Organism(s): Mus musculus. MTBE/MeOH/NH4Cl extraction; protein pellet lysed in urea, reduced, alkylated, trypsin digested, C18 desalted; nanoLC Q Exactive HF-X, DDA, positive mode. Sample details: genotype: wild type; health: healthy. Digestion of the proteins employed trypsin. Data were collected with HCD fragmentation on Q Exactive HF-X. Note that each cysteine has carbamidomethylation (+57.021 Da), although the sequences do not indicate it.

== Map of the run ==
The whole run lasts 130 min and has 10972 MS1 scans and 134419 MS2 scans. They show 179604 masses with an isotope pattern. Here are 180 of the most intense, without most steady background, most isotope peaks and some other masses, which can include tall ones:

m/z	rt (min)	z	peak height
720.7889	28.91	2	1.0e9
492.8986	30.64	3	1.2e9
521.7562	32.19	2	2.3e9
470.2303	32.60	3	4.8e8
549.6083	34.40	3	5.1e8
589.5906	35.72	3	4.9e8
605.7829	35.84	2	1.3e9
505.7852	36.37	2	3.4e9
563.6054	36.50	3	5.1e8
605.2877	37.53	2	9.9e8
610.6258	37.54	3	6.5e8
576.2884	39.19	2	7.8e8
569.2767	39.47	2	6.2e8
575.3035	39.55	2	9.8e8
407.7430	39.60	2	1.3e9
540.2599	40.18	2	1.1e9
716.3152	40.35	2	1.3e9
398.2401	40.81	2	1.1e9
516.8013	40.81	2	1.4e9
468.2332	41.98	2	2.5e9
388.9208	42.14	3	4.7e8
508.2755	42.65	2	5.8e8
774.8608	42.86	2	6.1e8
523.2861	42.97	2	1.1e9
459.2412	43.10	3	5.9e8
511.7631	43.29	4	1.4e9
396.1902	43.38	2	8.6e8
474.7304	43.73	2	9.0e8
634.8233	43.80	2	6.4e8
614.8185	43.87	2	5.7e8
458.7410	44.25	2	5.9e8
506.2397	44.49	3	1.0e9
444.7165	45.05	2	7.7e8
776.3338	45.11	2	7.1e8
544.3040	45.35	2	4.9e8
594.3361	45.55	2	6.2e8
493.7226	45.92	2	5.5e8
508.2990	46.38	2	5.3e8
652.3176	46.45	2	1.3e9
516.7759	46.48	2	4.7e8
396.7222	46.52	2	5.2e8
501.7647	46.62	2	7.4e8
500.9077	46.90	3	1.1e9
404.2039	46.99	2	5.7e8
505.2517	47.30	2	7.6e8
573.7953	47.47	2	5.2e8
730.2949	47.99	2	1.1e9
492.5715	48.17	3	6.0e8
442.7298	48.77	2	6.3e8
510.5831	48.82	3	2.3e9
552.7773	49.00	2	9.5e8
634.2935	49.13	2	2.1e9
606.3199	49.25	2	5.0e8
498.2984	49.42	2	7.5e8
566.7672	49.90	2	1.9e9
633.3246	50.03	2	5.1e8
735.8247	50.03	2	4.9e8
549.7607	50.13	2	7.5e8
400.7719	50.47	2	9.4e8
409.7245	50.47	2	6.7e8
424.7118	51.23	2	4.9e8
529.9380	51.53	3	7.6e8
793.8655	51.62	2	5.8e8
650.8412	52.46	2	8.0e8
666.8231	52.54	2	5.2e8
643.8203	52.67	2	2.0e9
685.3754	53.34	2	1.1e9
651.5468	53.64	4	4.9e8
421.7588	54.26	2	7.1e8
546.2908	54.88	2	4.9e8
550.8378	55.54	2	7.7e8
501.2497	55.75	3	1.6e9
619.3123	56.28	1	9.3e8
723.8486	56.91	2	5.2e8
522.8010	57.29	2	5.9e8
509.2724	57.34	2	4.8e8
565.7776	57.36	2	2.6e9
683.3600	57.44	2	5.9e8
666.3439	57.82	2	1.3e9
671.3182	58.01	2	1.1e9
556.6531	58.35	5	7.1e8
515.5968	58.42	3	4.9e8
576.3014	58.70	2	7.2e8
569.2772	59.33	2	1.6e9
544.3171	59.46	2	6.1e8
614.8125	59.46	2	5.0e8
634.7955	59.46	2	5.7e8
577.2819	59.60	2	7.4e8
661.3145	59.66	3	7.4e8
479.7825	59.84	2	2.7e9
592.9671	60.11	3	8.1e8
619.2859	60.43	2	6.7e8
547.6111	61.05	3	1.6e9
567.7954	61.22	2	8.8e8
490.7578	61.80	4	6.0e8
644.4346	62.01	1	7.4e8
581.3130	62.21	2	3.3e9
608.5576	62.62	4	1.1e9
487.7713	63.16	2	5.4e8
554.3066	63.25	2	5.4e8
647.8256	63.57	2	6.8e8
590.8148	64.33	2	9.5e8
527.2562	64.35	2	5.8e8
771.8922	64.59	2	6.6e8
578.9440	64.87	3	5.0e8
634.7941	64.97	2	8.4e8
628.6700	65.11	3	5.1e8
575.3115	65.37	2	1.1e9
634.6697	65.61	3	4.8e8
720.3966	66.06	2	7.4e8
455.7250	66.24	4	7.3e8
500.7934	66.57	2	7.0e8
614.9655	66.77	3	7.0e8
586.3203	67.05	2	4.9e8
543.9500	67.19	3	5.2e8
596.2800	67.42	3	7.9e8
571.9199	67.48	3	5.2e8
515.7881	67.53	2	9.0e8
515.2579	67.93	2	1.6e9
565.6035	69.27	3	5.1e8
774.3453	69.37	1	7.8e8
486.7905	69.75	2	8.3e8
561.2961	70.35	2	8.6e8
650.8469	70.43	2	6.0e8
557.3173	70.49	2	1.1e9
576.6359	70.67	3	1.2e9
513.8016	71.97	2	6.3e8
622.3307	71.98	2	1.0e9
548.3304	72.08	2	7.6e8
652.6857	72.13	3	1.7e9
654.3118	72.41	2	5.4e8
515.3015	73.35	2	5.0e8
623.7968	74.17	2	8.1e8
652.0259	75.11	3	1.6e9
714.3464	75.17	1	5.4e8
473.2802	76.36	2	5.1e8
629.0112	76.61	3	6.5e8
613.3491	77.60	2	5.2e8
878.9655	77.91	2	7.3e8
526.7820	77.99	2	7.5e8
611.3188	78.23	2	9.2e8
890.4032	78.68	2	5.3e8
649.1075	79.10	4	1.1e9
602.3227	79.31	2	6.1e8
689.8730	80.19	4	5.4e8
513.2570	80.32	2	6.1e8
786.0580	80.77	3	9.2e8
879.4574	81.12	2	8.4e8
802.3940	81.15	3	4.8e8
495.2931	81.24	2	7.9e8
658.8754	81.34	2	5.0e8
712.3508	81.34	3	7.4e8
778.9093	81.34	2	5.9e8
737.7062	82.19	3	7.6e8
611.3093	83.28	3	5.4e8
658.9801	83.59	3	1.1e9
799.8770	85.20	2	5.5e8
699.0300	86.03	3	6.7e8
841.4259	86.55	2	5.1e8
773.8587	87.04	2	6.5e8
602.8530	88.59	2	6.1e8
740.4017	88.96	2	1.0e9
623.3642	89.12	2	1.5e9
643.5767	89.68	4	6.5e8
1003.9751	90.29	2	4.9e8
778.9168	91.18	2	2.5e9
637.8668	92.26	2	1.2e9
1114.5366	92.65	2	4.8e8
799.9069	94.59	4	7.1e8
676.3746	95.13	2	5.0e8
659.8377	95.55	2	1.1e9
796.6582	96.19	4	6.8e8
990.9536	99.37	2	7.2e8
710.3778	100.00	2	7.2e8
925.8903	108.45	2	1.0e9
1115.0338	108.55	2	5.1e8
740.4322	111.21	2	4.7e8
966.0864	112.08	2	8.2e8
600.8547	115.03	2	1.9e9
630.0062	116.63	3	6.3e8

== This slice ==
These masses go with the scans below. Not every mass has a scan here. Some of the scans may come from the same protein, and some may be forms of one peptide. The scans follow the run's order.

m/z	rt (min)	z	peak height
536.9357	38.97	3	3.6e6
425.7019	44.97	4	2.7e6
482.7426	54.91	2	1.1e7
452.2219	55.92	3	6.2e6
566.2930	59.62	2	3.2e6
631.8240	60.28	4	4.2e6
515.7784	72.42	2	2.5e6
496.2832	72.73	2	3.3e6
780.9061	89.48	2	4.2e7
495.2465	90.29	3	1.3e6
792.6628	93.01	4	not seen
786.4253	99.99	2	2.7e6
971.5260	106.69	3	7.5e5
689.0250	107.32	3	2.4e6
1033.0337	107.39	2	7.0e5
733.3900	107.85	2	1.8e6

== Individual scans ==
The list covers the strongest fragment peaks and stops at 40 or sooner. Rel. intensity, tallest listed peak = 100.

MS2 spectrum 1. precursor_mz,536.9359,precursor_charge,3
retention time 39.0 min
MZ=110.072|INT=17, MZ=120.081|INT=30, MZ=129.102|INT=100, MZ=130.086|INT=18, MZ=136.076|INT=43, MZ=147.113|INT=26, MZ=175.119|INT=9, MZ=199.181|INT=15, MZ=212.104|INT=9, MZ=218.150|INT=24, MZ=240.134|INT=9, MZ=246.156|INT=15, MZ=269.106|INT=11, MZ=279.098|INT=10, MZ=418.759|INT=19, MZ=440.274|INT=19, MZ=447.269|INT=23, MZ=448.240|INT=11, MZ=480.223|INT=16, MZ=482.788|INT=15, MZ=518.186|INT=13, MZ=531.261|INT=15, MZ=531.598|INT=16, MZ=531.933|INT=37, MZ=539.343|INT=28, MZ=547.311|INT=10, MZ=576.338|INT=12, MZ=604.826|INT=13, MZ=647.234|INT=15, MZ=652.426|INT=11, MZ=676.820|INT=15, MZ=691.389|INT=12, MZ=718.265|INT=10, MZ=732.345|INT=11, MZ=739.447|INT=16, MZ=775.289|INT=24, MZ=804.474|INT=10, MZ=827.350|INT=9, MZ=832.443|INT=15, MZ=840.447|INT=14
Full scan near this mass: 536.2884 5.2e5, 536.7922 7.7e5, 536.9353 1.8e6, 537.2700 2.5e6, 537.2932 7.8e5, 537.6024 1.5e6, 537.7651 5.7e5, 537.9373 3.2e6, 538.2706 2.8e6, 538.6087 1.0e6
Shortlist:
- KQYDSFTYKTEAK | 0.99
Interpreted peaks:
- 120.081: b_2-H2O++
- 129.102: y_1-H2O
- 130.086: y_1-NH3
- 136.076: imm Y
- 147.113: y_1
- 218.150: y_2
- 240.134: b_2-NH3
- 448.240: y_4
- 531.261: precursor-NH3+++
- 531.598: precursor-NH3+++ M+1
- 576.338: y_5
- 676.820: y_11++
- 732.345: y_12-NH3++
- 840.447: y_7

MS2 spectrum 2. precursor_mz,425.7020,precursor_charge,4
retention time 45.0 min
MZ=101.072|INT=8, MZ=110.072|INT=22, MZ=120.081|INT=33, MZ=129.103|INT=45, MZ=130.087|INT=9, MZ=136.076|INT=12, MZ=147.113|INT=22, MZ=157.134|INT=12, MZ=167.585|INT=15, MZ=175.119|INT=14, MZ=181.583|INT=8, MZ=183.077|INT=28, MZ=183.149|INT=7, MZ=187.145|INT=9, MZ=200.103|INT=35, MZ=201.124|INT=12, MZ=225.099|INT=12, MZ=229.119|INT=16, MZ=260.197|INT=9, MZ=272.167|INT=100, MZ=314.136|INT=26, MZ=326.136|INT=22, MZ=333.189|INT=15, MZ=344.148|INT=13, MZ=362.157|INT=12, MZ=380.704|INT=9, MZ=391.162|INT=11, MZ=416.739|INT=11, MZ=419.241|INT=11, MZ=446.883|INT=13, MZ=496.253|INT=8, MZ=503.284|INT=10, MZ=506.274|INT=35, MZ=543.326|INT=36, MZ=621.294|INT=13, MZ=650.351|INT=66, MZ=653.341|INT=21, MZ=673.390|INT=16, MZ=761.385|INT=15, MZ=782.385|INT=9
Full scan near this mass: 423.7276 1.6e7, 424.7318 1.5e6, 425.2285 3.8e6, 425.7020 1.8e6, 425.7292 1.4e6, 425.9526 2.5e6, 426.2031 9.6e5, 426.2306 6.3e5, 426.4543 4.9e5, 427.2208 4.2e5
Shortlist:
- HSHPSDEKEFSFPR | 0.99
Interpreted peaks:
- 110.072: imm H
- 120.081: imm F
- 175.119: y_1
- 181.583: b_3++
- 225.099: b_2
- 344.148: b_3-H2O
- 362.157: b_3
- 419.241: y_3
- 446.883: y_11+++
- 506.274: y_4
- 621.294: y_10++
- 653.341: y_5
- 782.385: y_6

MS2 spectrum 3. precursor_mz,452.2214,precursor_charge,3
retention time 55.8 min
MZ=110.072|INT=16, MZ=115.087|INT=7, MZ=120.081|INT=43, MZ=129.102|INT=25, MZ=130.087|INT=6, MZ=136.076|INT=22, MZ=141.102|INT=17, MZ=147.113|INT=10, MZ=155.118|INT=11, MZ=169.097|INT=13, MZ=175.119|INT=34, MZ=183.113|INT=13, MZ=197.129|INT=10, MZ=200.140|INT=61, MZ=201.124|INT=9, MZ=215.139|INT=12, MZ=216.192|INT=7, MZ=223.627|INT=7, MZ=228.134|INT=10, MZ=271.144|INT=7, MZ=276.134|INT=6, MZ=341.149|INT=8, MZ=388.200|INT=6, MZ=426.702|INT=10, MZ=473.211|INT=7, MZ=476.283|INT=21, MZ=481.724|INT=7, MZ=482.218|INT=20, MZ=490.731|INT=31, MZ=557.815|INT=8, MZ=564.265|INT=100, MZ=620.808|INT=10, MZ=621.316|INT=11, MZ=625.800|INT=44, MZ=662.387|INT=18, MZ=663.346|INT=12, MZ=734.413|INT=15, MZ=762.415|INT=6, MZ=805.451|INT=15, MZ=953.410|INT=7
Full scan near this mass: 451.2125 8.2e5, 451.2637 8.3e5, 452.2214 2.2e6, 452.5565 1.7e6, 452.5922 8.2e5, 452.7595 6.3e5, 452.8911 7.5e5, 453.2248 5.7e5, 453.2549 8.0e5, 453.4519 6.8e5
Shortlist:
- NLFQQYDRDR | 0.99
Interpreted peaks:
- 120.081: imm F
- 136.076: imm Y
- 175.119: y_1
- 200.140: a_2
- 223.627: y_3++
- 228.134: b_2
- 276.134: internal-FQ
- 426.702: y_6++
- 481.724: y_7-H2O++
- 482.218: y_7-NH3++
- 490.731: y_7++
- 564.265: y_8++
- 620.808: y_9++

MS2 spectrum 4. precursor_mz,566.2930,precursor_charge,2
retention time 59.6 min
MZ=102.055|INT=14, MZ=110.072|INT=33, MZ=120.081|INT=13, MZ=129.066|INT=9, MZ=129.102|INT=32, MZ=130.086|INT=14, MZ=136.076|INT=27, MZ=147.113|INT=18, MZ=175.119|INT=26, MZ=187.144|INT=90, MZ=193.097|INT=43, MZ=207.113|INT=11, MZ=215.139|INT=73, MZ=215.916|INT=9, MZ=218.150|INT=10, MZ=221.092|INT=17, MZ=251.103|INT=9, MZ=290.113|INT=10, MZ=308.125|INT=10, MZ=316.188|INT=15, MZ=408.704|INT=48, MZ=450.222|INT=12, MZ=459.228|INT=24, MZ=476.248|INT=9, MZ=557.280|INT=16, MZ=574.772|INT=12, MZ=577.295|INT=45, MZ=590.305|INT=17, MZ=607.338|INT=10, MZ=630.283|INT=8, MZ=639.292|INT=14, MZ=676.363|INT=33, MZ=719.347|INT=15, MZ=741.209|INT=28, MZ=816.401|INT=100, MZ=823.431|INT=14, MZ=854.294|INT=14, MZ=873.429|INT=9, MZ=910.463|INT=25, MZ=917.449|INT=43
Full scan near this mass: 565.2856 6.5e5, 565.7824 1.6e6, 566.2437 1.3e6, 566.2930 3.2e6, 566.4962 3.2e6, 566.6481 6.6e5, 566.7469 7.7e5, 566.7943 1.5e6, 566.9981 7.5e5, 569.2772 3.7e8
Shortlist:
- TLTPEQWTR | 0.99
Interpreted peaks:
- 102.055: imm E
- 175.119: y_1
- 187.144: a_2
- 215.139: b_2
- 316.188: b_3
- 408.704: y_6++
- 450.222: y_7-H2O++
- 459.228: y_7++
- 590.305: y_4
- 719.347: y_5
- 816.401: y_6
- 917.449: y_7
Probable co-eluting peptide: GYSFVTTAER (2+), giving b_2 221.092, b_3 308.125, y_4 476.248, y_5 577.295, y_6 676.363, y_7 823.431, y_8 910.463

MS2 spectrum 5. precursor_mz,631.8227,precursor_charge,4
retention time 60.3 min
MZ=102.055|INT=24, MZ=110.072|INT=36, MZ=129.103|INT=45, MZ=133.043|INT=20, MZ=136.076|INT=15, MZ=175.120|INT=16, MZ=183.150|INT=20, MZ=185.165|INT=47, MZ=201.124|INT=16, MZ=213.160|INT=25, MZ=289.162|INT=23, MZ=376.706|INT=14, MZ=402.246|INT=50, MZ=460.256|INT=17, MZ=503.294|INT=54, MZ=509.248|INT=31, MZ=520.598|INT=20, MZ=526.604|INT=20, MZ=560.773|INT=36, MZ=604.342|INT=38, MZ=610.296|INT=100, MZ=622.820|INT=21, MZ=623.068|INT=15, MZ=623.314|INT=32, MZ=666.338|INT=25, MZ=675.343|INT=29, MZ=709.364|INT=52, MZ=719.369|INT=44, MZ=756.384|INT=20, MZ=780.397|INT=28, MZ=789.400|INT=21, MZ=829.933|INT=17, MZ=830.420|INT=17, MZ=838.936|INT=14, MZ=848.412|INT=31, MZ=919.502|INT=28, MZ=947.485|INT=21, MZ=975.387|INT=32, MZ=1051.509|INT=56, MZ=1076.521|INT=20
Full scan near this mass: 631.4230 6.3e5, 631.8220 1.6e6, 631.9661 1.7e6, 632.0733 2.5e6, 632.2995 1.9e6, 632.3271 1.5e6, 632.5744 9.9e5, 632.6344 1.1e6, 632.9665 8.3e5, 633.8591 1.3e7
Shortlist:
- EKLRQDLEAEHVEVEDTTLNR | 0.99
Interpreted peaks:
- 102.055: a_1
- 110.072: imm H
- 175.120: y_1
- 289.162: y_2
- 376.706: b_6-H2O++
- 402.246: y_3
- 503.294: y_4
- 526.604: b_13+++
- 604.342: y_5
- 666.338: b_11-H2O++
- 675.343: b_11++
- 719.369: y_6
- 756.384: y_19+++
- 780.397: b_13-H2O++
- 789.400: b_13++
- 829.933: b_14-H2O++
- 830.420: b_14-NH3++
- 838.936: b_14++
- 848.412: y_7
- 947.485: y_8
- 1076.521: y_9
Probable co-eluting peptide: KYDGYTSCPLVTGYNR (3+), giving y_4 509.248, y_5 610.296, y_6 709.364, y_8 919.502, b_8 975.387

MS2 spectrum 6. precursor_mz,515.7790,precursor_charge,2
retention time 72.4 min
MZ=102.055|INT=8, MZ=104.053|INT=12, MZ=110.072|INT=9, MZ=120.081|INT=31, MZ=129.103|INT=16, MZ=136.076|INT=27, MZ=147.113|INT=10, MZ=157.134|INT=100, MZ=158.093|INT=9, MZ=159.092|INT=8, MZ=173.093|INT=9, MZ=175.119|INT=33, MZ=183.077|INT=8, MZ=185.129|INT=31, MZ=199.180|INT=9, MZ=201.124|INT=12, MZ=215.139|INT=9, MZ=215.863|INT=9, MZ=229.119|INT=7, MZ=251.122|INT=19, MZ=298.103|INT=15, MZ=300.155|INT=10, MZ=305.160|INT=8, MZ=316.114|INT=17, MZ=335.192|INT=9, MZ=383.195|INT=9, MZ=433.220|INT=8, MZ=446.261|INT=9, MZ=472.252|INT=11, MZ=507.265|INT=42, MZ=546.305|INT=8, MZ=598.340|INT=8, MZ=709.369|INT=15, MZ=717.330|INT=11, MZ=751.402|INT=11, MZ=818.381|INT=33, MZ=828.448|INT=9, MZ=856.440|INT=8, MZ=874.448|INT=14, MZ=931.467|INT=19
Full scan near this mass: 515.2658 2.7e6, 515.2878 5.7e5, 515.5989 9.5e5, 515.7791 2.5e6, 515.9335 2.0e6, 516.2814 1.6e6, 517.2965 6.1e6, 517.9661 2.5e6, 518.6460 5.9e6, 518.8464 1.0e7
Shortlist:
- RFELYFR | 0.99
Interpreted peaks:
- 102.055: imm E
- 120.081: imm F
- 136.076: imm Y
- 158.093: y_1-NH3
- 175.119: y_1
- 305.160: y_2-NH3
- 433.220: b_3
- 507.265: precursor-NH3++
- 546.305: b_4
- 598.340: y_4
- 709.369: b_5
- 828.448: a_6
- 856.440: b_6
- 874.448: y_6
Probable co-eluting peptide: ALEADLLTNMHTSK (3+), giving y_1 147.113, b_2 185.129, y_3 335.192, y_4 472.252, y_7 818.381, y_8 931.467

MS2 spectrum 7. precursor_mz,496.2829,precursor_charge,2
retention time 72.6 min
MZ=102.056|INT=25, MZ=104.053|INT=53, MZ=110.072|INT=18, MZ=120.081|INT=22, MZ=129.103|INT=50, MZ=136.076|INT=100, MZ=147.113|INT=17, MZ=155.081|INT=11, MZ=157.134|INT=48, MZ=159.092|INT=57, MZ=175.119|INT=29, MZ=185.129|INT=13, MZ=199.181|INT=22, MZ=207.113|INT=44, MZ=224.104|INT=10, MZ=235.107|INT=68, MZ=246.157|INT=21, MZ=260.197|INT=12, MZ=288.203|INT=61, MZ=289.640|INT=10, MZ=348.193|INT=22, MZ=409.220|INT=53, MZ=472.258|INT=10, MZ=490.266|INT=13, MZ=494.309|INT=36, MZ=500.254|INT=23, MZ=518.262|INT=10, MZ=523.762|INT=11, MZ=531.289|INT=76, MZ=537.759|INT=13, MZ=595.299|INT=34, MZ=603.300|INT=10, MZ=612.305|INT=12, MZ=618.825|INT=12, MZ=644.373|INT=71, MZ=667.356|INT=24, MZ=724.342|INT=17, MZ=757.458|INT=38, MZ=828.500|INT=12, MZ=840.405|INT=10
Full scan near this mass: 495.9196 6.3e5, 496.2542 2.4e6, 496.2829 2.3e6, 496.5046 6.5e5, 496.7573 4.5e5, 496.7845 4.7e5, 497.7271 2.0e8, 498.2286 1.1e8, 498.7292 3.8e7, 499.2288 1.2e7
Shortlist:
- YAIIGADLR | 0.99
Interpreted peaks:
- 136.076: imm Y
- 157.134: internal-AI-CO
- 175.119: y_1
- 185.129: internal-AI
- 207.113: a_2
- 235.107: b_2
- 288.203: y_2
- 348.193: b_3
- 531.289: y_5
- 644.373: y_6
- 757.458: y_7
- 828.500: y_8

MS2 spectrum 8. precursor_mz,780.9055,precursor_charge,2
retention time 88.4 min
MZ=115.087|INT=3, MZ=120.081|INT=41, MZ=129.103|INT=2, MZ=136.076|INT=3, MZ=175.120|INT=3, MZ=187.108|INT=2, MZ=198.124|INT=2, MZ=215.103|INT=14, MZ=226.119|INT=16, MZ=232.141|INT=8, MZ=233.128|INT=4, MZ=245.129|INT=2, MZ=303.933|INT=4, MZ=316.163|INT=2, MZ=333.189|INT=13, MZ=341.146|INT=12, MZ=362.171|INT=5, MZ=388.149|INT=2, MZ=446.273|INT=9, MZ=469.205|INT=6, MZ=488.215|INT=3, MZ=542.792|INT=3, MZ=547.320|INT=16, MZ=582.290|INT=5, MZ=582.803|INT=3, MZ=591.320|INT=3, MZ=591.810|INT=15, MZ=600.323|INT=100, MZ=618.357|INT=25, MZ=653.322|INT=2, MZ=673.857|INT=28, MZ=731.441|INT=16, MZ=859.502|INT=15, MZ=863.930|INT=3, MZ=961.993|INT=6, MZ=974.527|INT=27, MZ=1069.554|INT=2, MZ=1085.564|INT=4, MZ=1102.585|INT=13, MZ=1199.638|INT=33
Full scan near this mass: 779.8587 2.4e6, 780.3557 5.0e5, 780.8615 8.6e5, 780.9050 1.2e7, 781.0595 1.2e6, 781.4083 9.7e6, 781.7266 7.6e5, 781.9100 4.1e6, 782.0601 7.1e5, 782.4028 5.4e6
Shortlist:
- VDFPQDQLATLTGR | 0.99
Interpreted peaks:
- 120.081: imm F
- 175.120: y_1
- 187.108: a_2
- 198.124: internal-PQ-CO
- 215.103: b_2
- 226.119: internal-PQ
- 232.141: y_2
- 245.129: internal-FP
- 316.163: y_3-NH3
- 333.189: y_3
- 341.146: internal-PQD
- 362.171: b_3
- 446.273: y_4
- 469.205: internal-PQDQ
- 488.215: internal-DFPQ
- 542.792: y_10-H2O++
- 547.320: y_5
- 582.290: internal-PQDQL
- 591.320: y_11-H2O++
- 591.810: y_11-NH3++
- 600.323: y_11++
- 618.357: y_6
- 653.322: internal-PQDQLA
- 673.857: y_12++
- 731.441: y_7
- 859.502: y_8
- 974.527: y_9
- 1085.564: y_10-NH3
- 1102.585: y_10
- 1199.638: y_11

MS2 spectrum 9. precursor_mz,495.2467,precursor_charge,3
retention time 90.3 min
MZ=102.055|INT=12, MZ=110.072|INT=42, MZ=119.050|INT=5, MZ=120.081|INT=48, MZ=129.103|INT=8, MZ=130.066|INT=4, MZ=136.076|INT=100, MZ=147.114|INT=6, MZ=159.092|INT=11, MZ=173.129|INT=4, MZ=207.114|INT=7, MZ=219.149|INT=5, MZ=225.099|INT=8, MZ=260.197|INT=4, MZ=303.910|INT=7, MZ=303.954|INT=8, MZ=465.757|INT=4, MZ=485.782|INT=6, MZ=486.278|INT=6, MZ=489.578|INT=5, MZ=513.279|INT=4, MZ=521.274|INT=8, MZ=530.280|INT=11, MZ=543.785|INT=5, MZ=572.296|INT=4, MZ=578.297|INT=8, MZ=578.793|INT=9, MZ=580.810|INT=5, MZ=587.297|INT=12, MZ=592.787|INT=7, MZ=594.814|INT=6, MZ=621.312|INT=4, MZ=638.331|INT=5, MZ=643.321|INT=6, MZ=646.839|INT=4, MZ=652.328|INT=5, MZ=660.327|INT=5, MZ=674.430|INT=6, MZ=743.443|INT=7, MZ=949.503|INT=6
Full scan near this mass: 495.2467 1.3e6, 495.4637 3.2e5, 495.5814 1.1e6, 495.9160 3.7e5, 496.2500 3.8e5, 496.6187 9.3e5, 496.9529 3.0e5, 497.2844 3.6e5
Shortlist: unidentified

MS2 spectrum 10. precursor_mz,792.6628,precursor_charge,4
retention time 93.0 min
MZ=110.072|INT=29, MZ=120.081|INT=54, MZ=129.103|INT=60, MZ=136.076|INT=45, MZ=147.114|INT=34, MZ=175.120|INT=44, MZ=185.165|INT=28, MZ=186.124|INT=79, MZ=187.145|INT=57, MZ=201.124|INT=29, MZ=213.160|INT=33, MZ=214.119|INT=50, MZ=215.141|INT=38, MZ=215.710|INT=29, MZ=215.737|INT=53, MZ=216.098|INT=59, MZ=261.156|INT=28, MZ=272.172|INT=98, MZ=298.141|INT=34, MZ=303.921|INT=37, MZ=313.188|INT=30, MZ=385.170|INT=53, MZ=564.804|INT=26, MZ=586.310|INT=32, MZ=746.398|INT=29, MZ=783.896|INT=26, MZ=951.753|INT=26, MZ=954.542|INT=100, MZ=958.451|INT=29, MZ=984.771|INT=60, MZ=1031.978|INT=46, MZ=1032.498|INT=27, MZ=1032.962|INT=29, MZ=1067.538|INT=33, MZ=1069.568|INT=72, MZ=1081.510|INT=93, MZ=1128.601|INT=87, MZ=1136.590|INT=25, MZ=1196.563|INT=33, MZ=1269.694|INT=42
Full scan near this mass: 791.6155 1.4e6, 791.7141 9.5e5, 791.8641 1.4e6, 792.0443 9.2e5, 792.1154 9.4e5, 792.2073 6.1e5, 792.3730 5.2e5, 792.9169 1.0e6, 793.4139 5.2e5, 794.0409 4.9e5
Shortlist:
- APHKPHEVFVELNELLLDKN(+0.98)QEPQWR | 0.20
- APHKPHEVFVELN(+0.98)ELLLDKNQEPQWR | 0.05
- APHKPHEVFVELNELLLDKNQ(+0.98)EPQWR | 0.05
- another sequence or form | 0.70
Interpreted peaks (top candidate):
- 110.072: imm H
- 120.081: imm F
- 175.120: y_1
- 586.310: y_4
- 958.451: y_7
- 1136.590: y_18++

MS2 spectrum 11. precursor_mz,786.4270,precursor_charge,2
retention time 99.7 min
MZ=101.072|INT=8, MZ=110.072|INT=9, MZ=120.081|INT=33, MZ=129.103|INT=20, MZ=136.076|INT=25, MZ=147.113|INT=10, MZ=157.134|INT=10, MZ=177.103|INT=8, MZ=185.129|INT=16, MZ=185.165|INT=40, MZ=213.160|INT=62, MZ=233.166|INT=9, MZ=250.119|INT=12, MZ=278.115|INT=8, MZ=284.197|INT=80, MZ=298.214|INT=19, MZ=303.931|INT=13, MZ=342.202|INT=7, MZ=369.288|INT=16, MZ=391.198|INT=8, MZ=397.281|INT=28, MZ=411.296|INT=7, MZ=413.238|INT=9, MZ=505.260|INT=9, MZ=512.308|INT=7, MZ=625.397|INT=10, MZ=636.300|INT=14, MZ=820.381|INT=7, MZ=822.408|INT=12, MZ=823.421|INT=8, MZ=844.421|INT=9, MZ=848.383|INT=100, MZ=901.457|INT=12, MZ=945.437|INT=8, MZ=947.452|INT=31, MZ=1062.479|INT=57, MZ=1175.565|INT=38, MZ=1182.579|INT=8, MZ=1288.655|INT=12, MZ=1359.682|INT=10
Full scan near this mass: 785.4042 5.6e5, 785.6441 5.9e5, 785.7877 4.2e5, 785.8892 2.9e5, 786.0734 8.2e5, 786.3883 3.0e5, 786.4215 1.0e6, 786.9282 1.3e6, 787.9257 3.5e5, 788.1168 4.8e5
Shortlist:
- VLALLDVPDMTQEK | 0.90
Interpreted peaks:
- 101.072: imm Q
- 129.103: y_1-H2O
- 147.113: y_1
- 157.134: internal-LA-CO
- 185.129: internal-LA
- 185.165: a_2
- 213.160: b_2
- 284.197: b_3
- 298.214: internal-LAL
- 342.202: internal-LLD
- 369.288: a_4
- 397.281: b_4
- 411.296: internal-LALL
- 413.238: internal-ALLD
- 505.260: y_4
- 625.397: b_6
- 636.300: y_5
- 848.383: y_7
- 947.452: y_8
- 1062.479: y_9
- 1175.565: y_10
- 1288.655: y_11
- 1359.682: y_12

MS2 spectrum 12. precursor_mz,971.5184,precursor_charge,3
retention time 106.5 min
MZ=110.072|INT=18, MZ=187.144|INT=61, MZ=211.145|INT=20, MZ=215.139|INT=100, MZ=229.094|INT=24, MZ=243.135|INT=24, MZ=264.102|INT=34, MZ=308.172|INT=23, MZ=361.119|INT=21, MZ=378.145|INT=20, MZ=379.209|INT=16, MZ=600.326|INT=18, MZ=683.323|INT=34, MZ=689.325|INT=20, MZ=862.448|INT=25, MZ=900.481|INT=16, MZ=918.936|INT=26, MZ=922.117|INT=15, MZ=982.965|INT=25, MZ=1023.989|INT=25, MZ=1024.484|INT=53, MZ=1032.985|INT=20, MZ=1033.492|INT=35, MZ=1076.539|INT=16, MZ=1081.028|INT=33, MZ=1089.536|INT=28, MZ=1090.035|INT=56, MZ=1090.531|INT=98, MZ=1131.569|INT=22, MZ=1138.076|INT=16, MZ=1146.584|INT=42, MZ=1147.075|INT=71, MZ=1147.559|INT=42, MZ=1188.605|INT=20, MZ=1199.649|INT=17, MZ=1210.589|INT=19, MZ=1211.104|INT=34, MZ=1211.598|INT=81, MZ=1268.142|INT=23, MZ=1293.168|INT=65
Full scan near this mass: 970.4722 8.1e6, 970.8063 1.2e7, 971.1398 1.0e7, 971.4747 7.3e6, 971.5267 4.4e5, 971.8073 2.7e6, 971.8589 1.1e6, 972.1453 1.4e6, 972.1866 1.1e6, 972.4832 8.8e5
Shortlist:
- TIIPLISQCTPKVDFPQDQLATLTGR | 0.60
- another sequence or form | 0.40
Interpreted peaks:
- 187.144: a_2
- 215.139: b_2
- 600.326: y_11++
- 1131.569: y_20++
- 1199.649: y_11
- 1293.168: y_23++
Probable co-eluting peptide: VAHAKEENLSMHQMLDQTLLELNNM (3+), giving y_2 264.102, b_3 308.172, y_3 378.145, b_4 379.209, b_11 1210.589

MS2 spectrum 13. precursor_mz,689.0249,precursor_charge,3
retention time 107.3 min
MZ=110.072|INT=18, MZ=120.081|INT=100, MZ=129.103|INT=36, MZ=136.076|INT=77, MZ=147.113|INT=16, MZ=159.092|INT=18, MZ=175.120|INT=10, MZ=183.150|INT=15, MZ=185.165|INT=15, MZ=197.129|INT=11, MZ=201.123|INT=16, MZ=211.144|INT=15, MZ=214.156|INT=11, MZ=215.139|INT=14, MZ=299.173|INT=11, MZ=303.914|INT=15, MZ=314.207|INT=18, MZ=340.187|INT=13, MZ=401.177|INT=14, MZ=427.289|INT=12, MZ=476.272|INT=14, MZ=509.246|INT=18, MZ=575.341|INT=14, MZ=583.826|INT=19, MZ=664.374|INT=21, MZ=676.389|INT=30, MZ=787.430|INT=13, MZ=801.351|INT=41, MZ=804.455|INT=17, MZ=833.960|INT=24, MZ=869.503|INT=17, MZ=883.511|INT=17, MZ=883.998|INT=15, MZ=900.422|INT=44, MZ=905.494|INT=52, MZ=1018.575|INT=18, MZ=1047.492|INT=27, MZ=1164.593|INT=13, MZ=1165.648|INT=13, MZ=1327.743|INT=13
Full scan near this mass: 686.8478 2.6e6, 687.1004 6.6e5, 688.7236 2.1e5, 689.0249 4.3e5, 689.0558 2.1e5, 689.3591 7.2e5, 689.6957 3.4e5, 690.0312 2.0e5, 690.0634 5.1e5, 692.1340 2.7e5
Shortlist:
- GHSNIYEVFLTQTVDTLK | 0.99
Interpreted peaks:
- 110.072: imm H
- 120.081: imm F
- 129.103: y_1-H2O
- 136.076: imm Y
- 147.113: y_1
- 197.129: internal-LT-H2O
- 201.123: internal-TV
- 215.139: internal-LT
- 401.177: b_7++
- 476.272: y_4
- 509.246: b_5
- 575.341: y_5
- 676.389: y_6
- 801.351: b_7
- 804.455: y_7
- 900.422: b_8
- 905.494: y_8
- 1018.575: y_9
- 1047.492: b_9
- 1165.648: y_10

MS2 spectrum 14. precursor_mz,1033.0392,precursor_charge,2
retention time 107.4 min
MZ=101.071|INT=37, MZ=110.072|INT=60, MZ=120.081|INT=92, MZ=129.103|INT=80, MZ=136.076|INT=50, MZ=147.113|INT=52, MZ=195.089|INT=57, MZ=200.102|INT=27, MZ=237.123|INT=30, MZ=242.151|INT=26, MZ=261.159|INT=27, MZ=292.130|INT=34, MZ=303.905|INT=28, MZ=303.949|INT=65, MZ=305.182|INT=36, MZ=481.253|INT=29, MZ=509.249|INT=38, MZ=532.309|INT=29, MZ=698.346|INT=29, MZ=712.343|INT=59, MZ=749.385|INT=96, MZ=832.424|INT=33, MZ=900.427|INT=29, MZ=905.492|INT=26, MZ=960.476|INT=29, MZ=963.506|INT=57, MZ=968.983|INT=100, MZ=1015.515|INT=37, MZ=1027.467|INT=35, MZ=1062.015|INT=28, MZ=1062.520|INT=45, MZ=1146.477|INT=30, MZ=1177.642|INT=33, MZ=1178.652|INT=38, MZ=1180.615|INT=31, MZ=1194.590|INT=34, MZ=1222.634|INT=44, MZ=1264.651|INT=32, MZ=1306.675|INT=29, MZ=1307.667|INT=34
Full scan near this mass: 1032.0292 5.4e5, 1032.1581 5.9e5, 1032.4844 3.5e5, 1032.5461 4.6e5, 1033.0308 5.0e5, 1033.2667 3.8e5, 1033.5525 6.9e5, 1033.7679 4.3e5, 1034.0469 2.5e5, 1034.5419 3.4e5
Same neutral mass as scan 13, in a different charge state and at about the same time. Shared peaks include that scan's b_5, b_8, y_1 and y_8.
Shortlist:
- GHSNIYEVFLTQTVDTLK | 0.90
Interpreted peaks:
- 101.071: imm Q
- 110.072: imm H
- 120.081: imm F
- 129.103: y_1-H2O
- 136.076: imm Y
- 147.113: y_1
- 195.089: b_2
- 481.253: a_5
- 509.249: b_5
- 900.427: b_8
- 905.492: y_8

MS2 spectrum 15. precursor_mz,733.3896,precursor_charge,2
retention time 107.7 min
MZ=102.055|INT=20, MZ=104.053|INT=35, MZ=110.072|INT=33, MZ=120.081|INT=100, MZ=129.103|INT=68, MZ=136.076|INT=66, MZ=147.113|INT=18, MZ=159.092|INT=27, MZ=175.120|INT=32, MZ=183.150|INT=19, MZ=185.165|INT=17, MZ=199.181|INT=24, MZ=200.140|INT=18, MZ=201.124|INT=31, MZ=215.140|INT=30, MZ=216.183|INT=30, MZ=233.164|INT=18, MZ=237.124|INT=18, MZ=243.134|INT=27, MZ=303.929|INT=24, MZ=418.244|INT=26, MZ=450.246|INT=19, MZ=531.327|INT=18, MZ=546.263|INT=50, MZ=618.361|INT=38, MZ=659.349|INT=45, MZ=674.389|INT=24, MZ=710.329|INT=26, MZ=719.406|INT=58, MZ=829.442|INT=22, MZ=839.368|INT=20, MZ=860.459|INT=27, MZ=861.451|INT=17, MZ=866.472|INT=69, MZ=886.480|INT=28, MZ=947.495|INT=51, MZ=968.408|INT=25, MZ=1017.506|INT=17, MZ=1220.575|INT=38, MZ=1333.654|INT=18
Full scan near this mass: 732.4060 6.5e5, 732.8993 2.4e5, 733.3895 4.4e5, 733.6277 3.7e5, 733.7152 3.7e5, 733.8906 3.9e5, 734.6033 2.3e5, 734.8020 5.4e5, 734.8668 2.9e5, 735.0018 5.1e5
Shortlist:
- ELYLSWGSILER | 0.90
Interpreted peaks:
- 102.055: a_1
- 136.076: imm Y
- 159.092: imm W
- 175.120: y_1
- 215.140: a_2
- 243.134: b_2
- 674.389: y_6
- 860.459: y_7
- 947.495: y_8

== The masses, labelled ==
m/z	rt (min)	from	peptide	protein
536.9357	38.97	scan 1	KQYDSFTYKTEAK	Tmed3
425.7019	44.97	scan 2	HSHPSDEKEFSFPR	Slc4a2
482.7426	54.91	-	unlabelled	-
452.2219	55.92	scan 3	NLFQQYDRDR	Pef1
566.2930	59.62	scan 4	TLTPEQWTR	Bola2
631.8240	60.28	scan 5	EKLRQDLEAEHVEVEDTTLNR	Bola2
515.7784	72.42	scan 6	RFELYFR	Mcm7
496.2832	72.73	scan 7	YAIIGADLR	Lcmt1
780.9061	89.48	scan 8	VDFPQDQLATLTGR	Mdh2
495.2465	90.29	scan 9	unlabelled	-
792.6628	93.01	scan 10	APHKPHEVFVELNELLLDKN(+0.98)QEPQWR (only a guess)	Slc4a2, if the peptide is right
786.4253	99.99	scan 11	VLALLDVPDMTQEK	Bpnt2
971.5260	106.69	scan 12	TIIPLISQCTPKVDFPQDQLATLTGR (uncertain)	Mdh2, if the peptide is right
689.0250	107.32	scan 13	GHSNIYEVFLTQTVDTLK	Isg15
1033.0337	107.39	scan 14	GHSNIYEVFLTQTVDTLK	Isg15
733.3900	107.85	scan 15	ELYLSWGSILER	Gemin5

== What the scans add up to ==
- Scans 4 and 5: 2 peptides of BolA-like protein 2 (Bola2, Q8BGS2). These scans cover residues 10-30 and 74-82 of its 86 residues.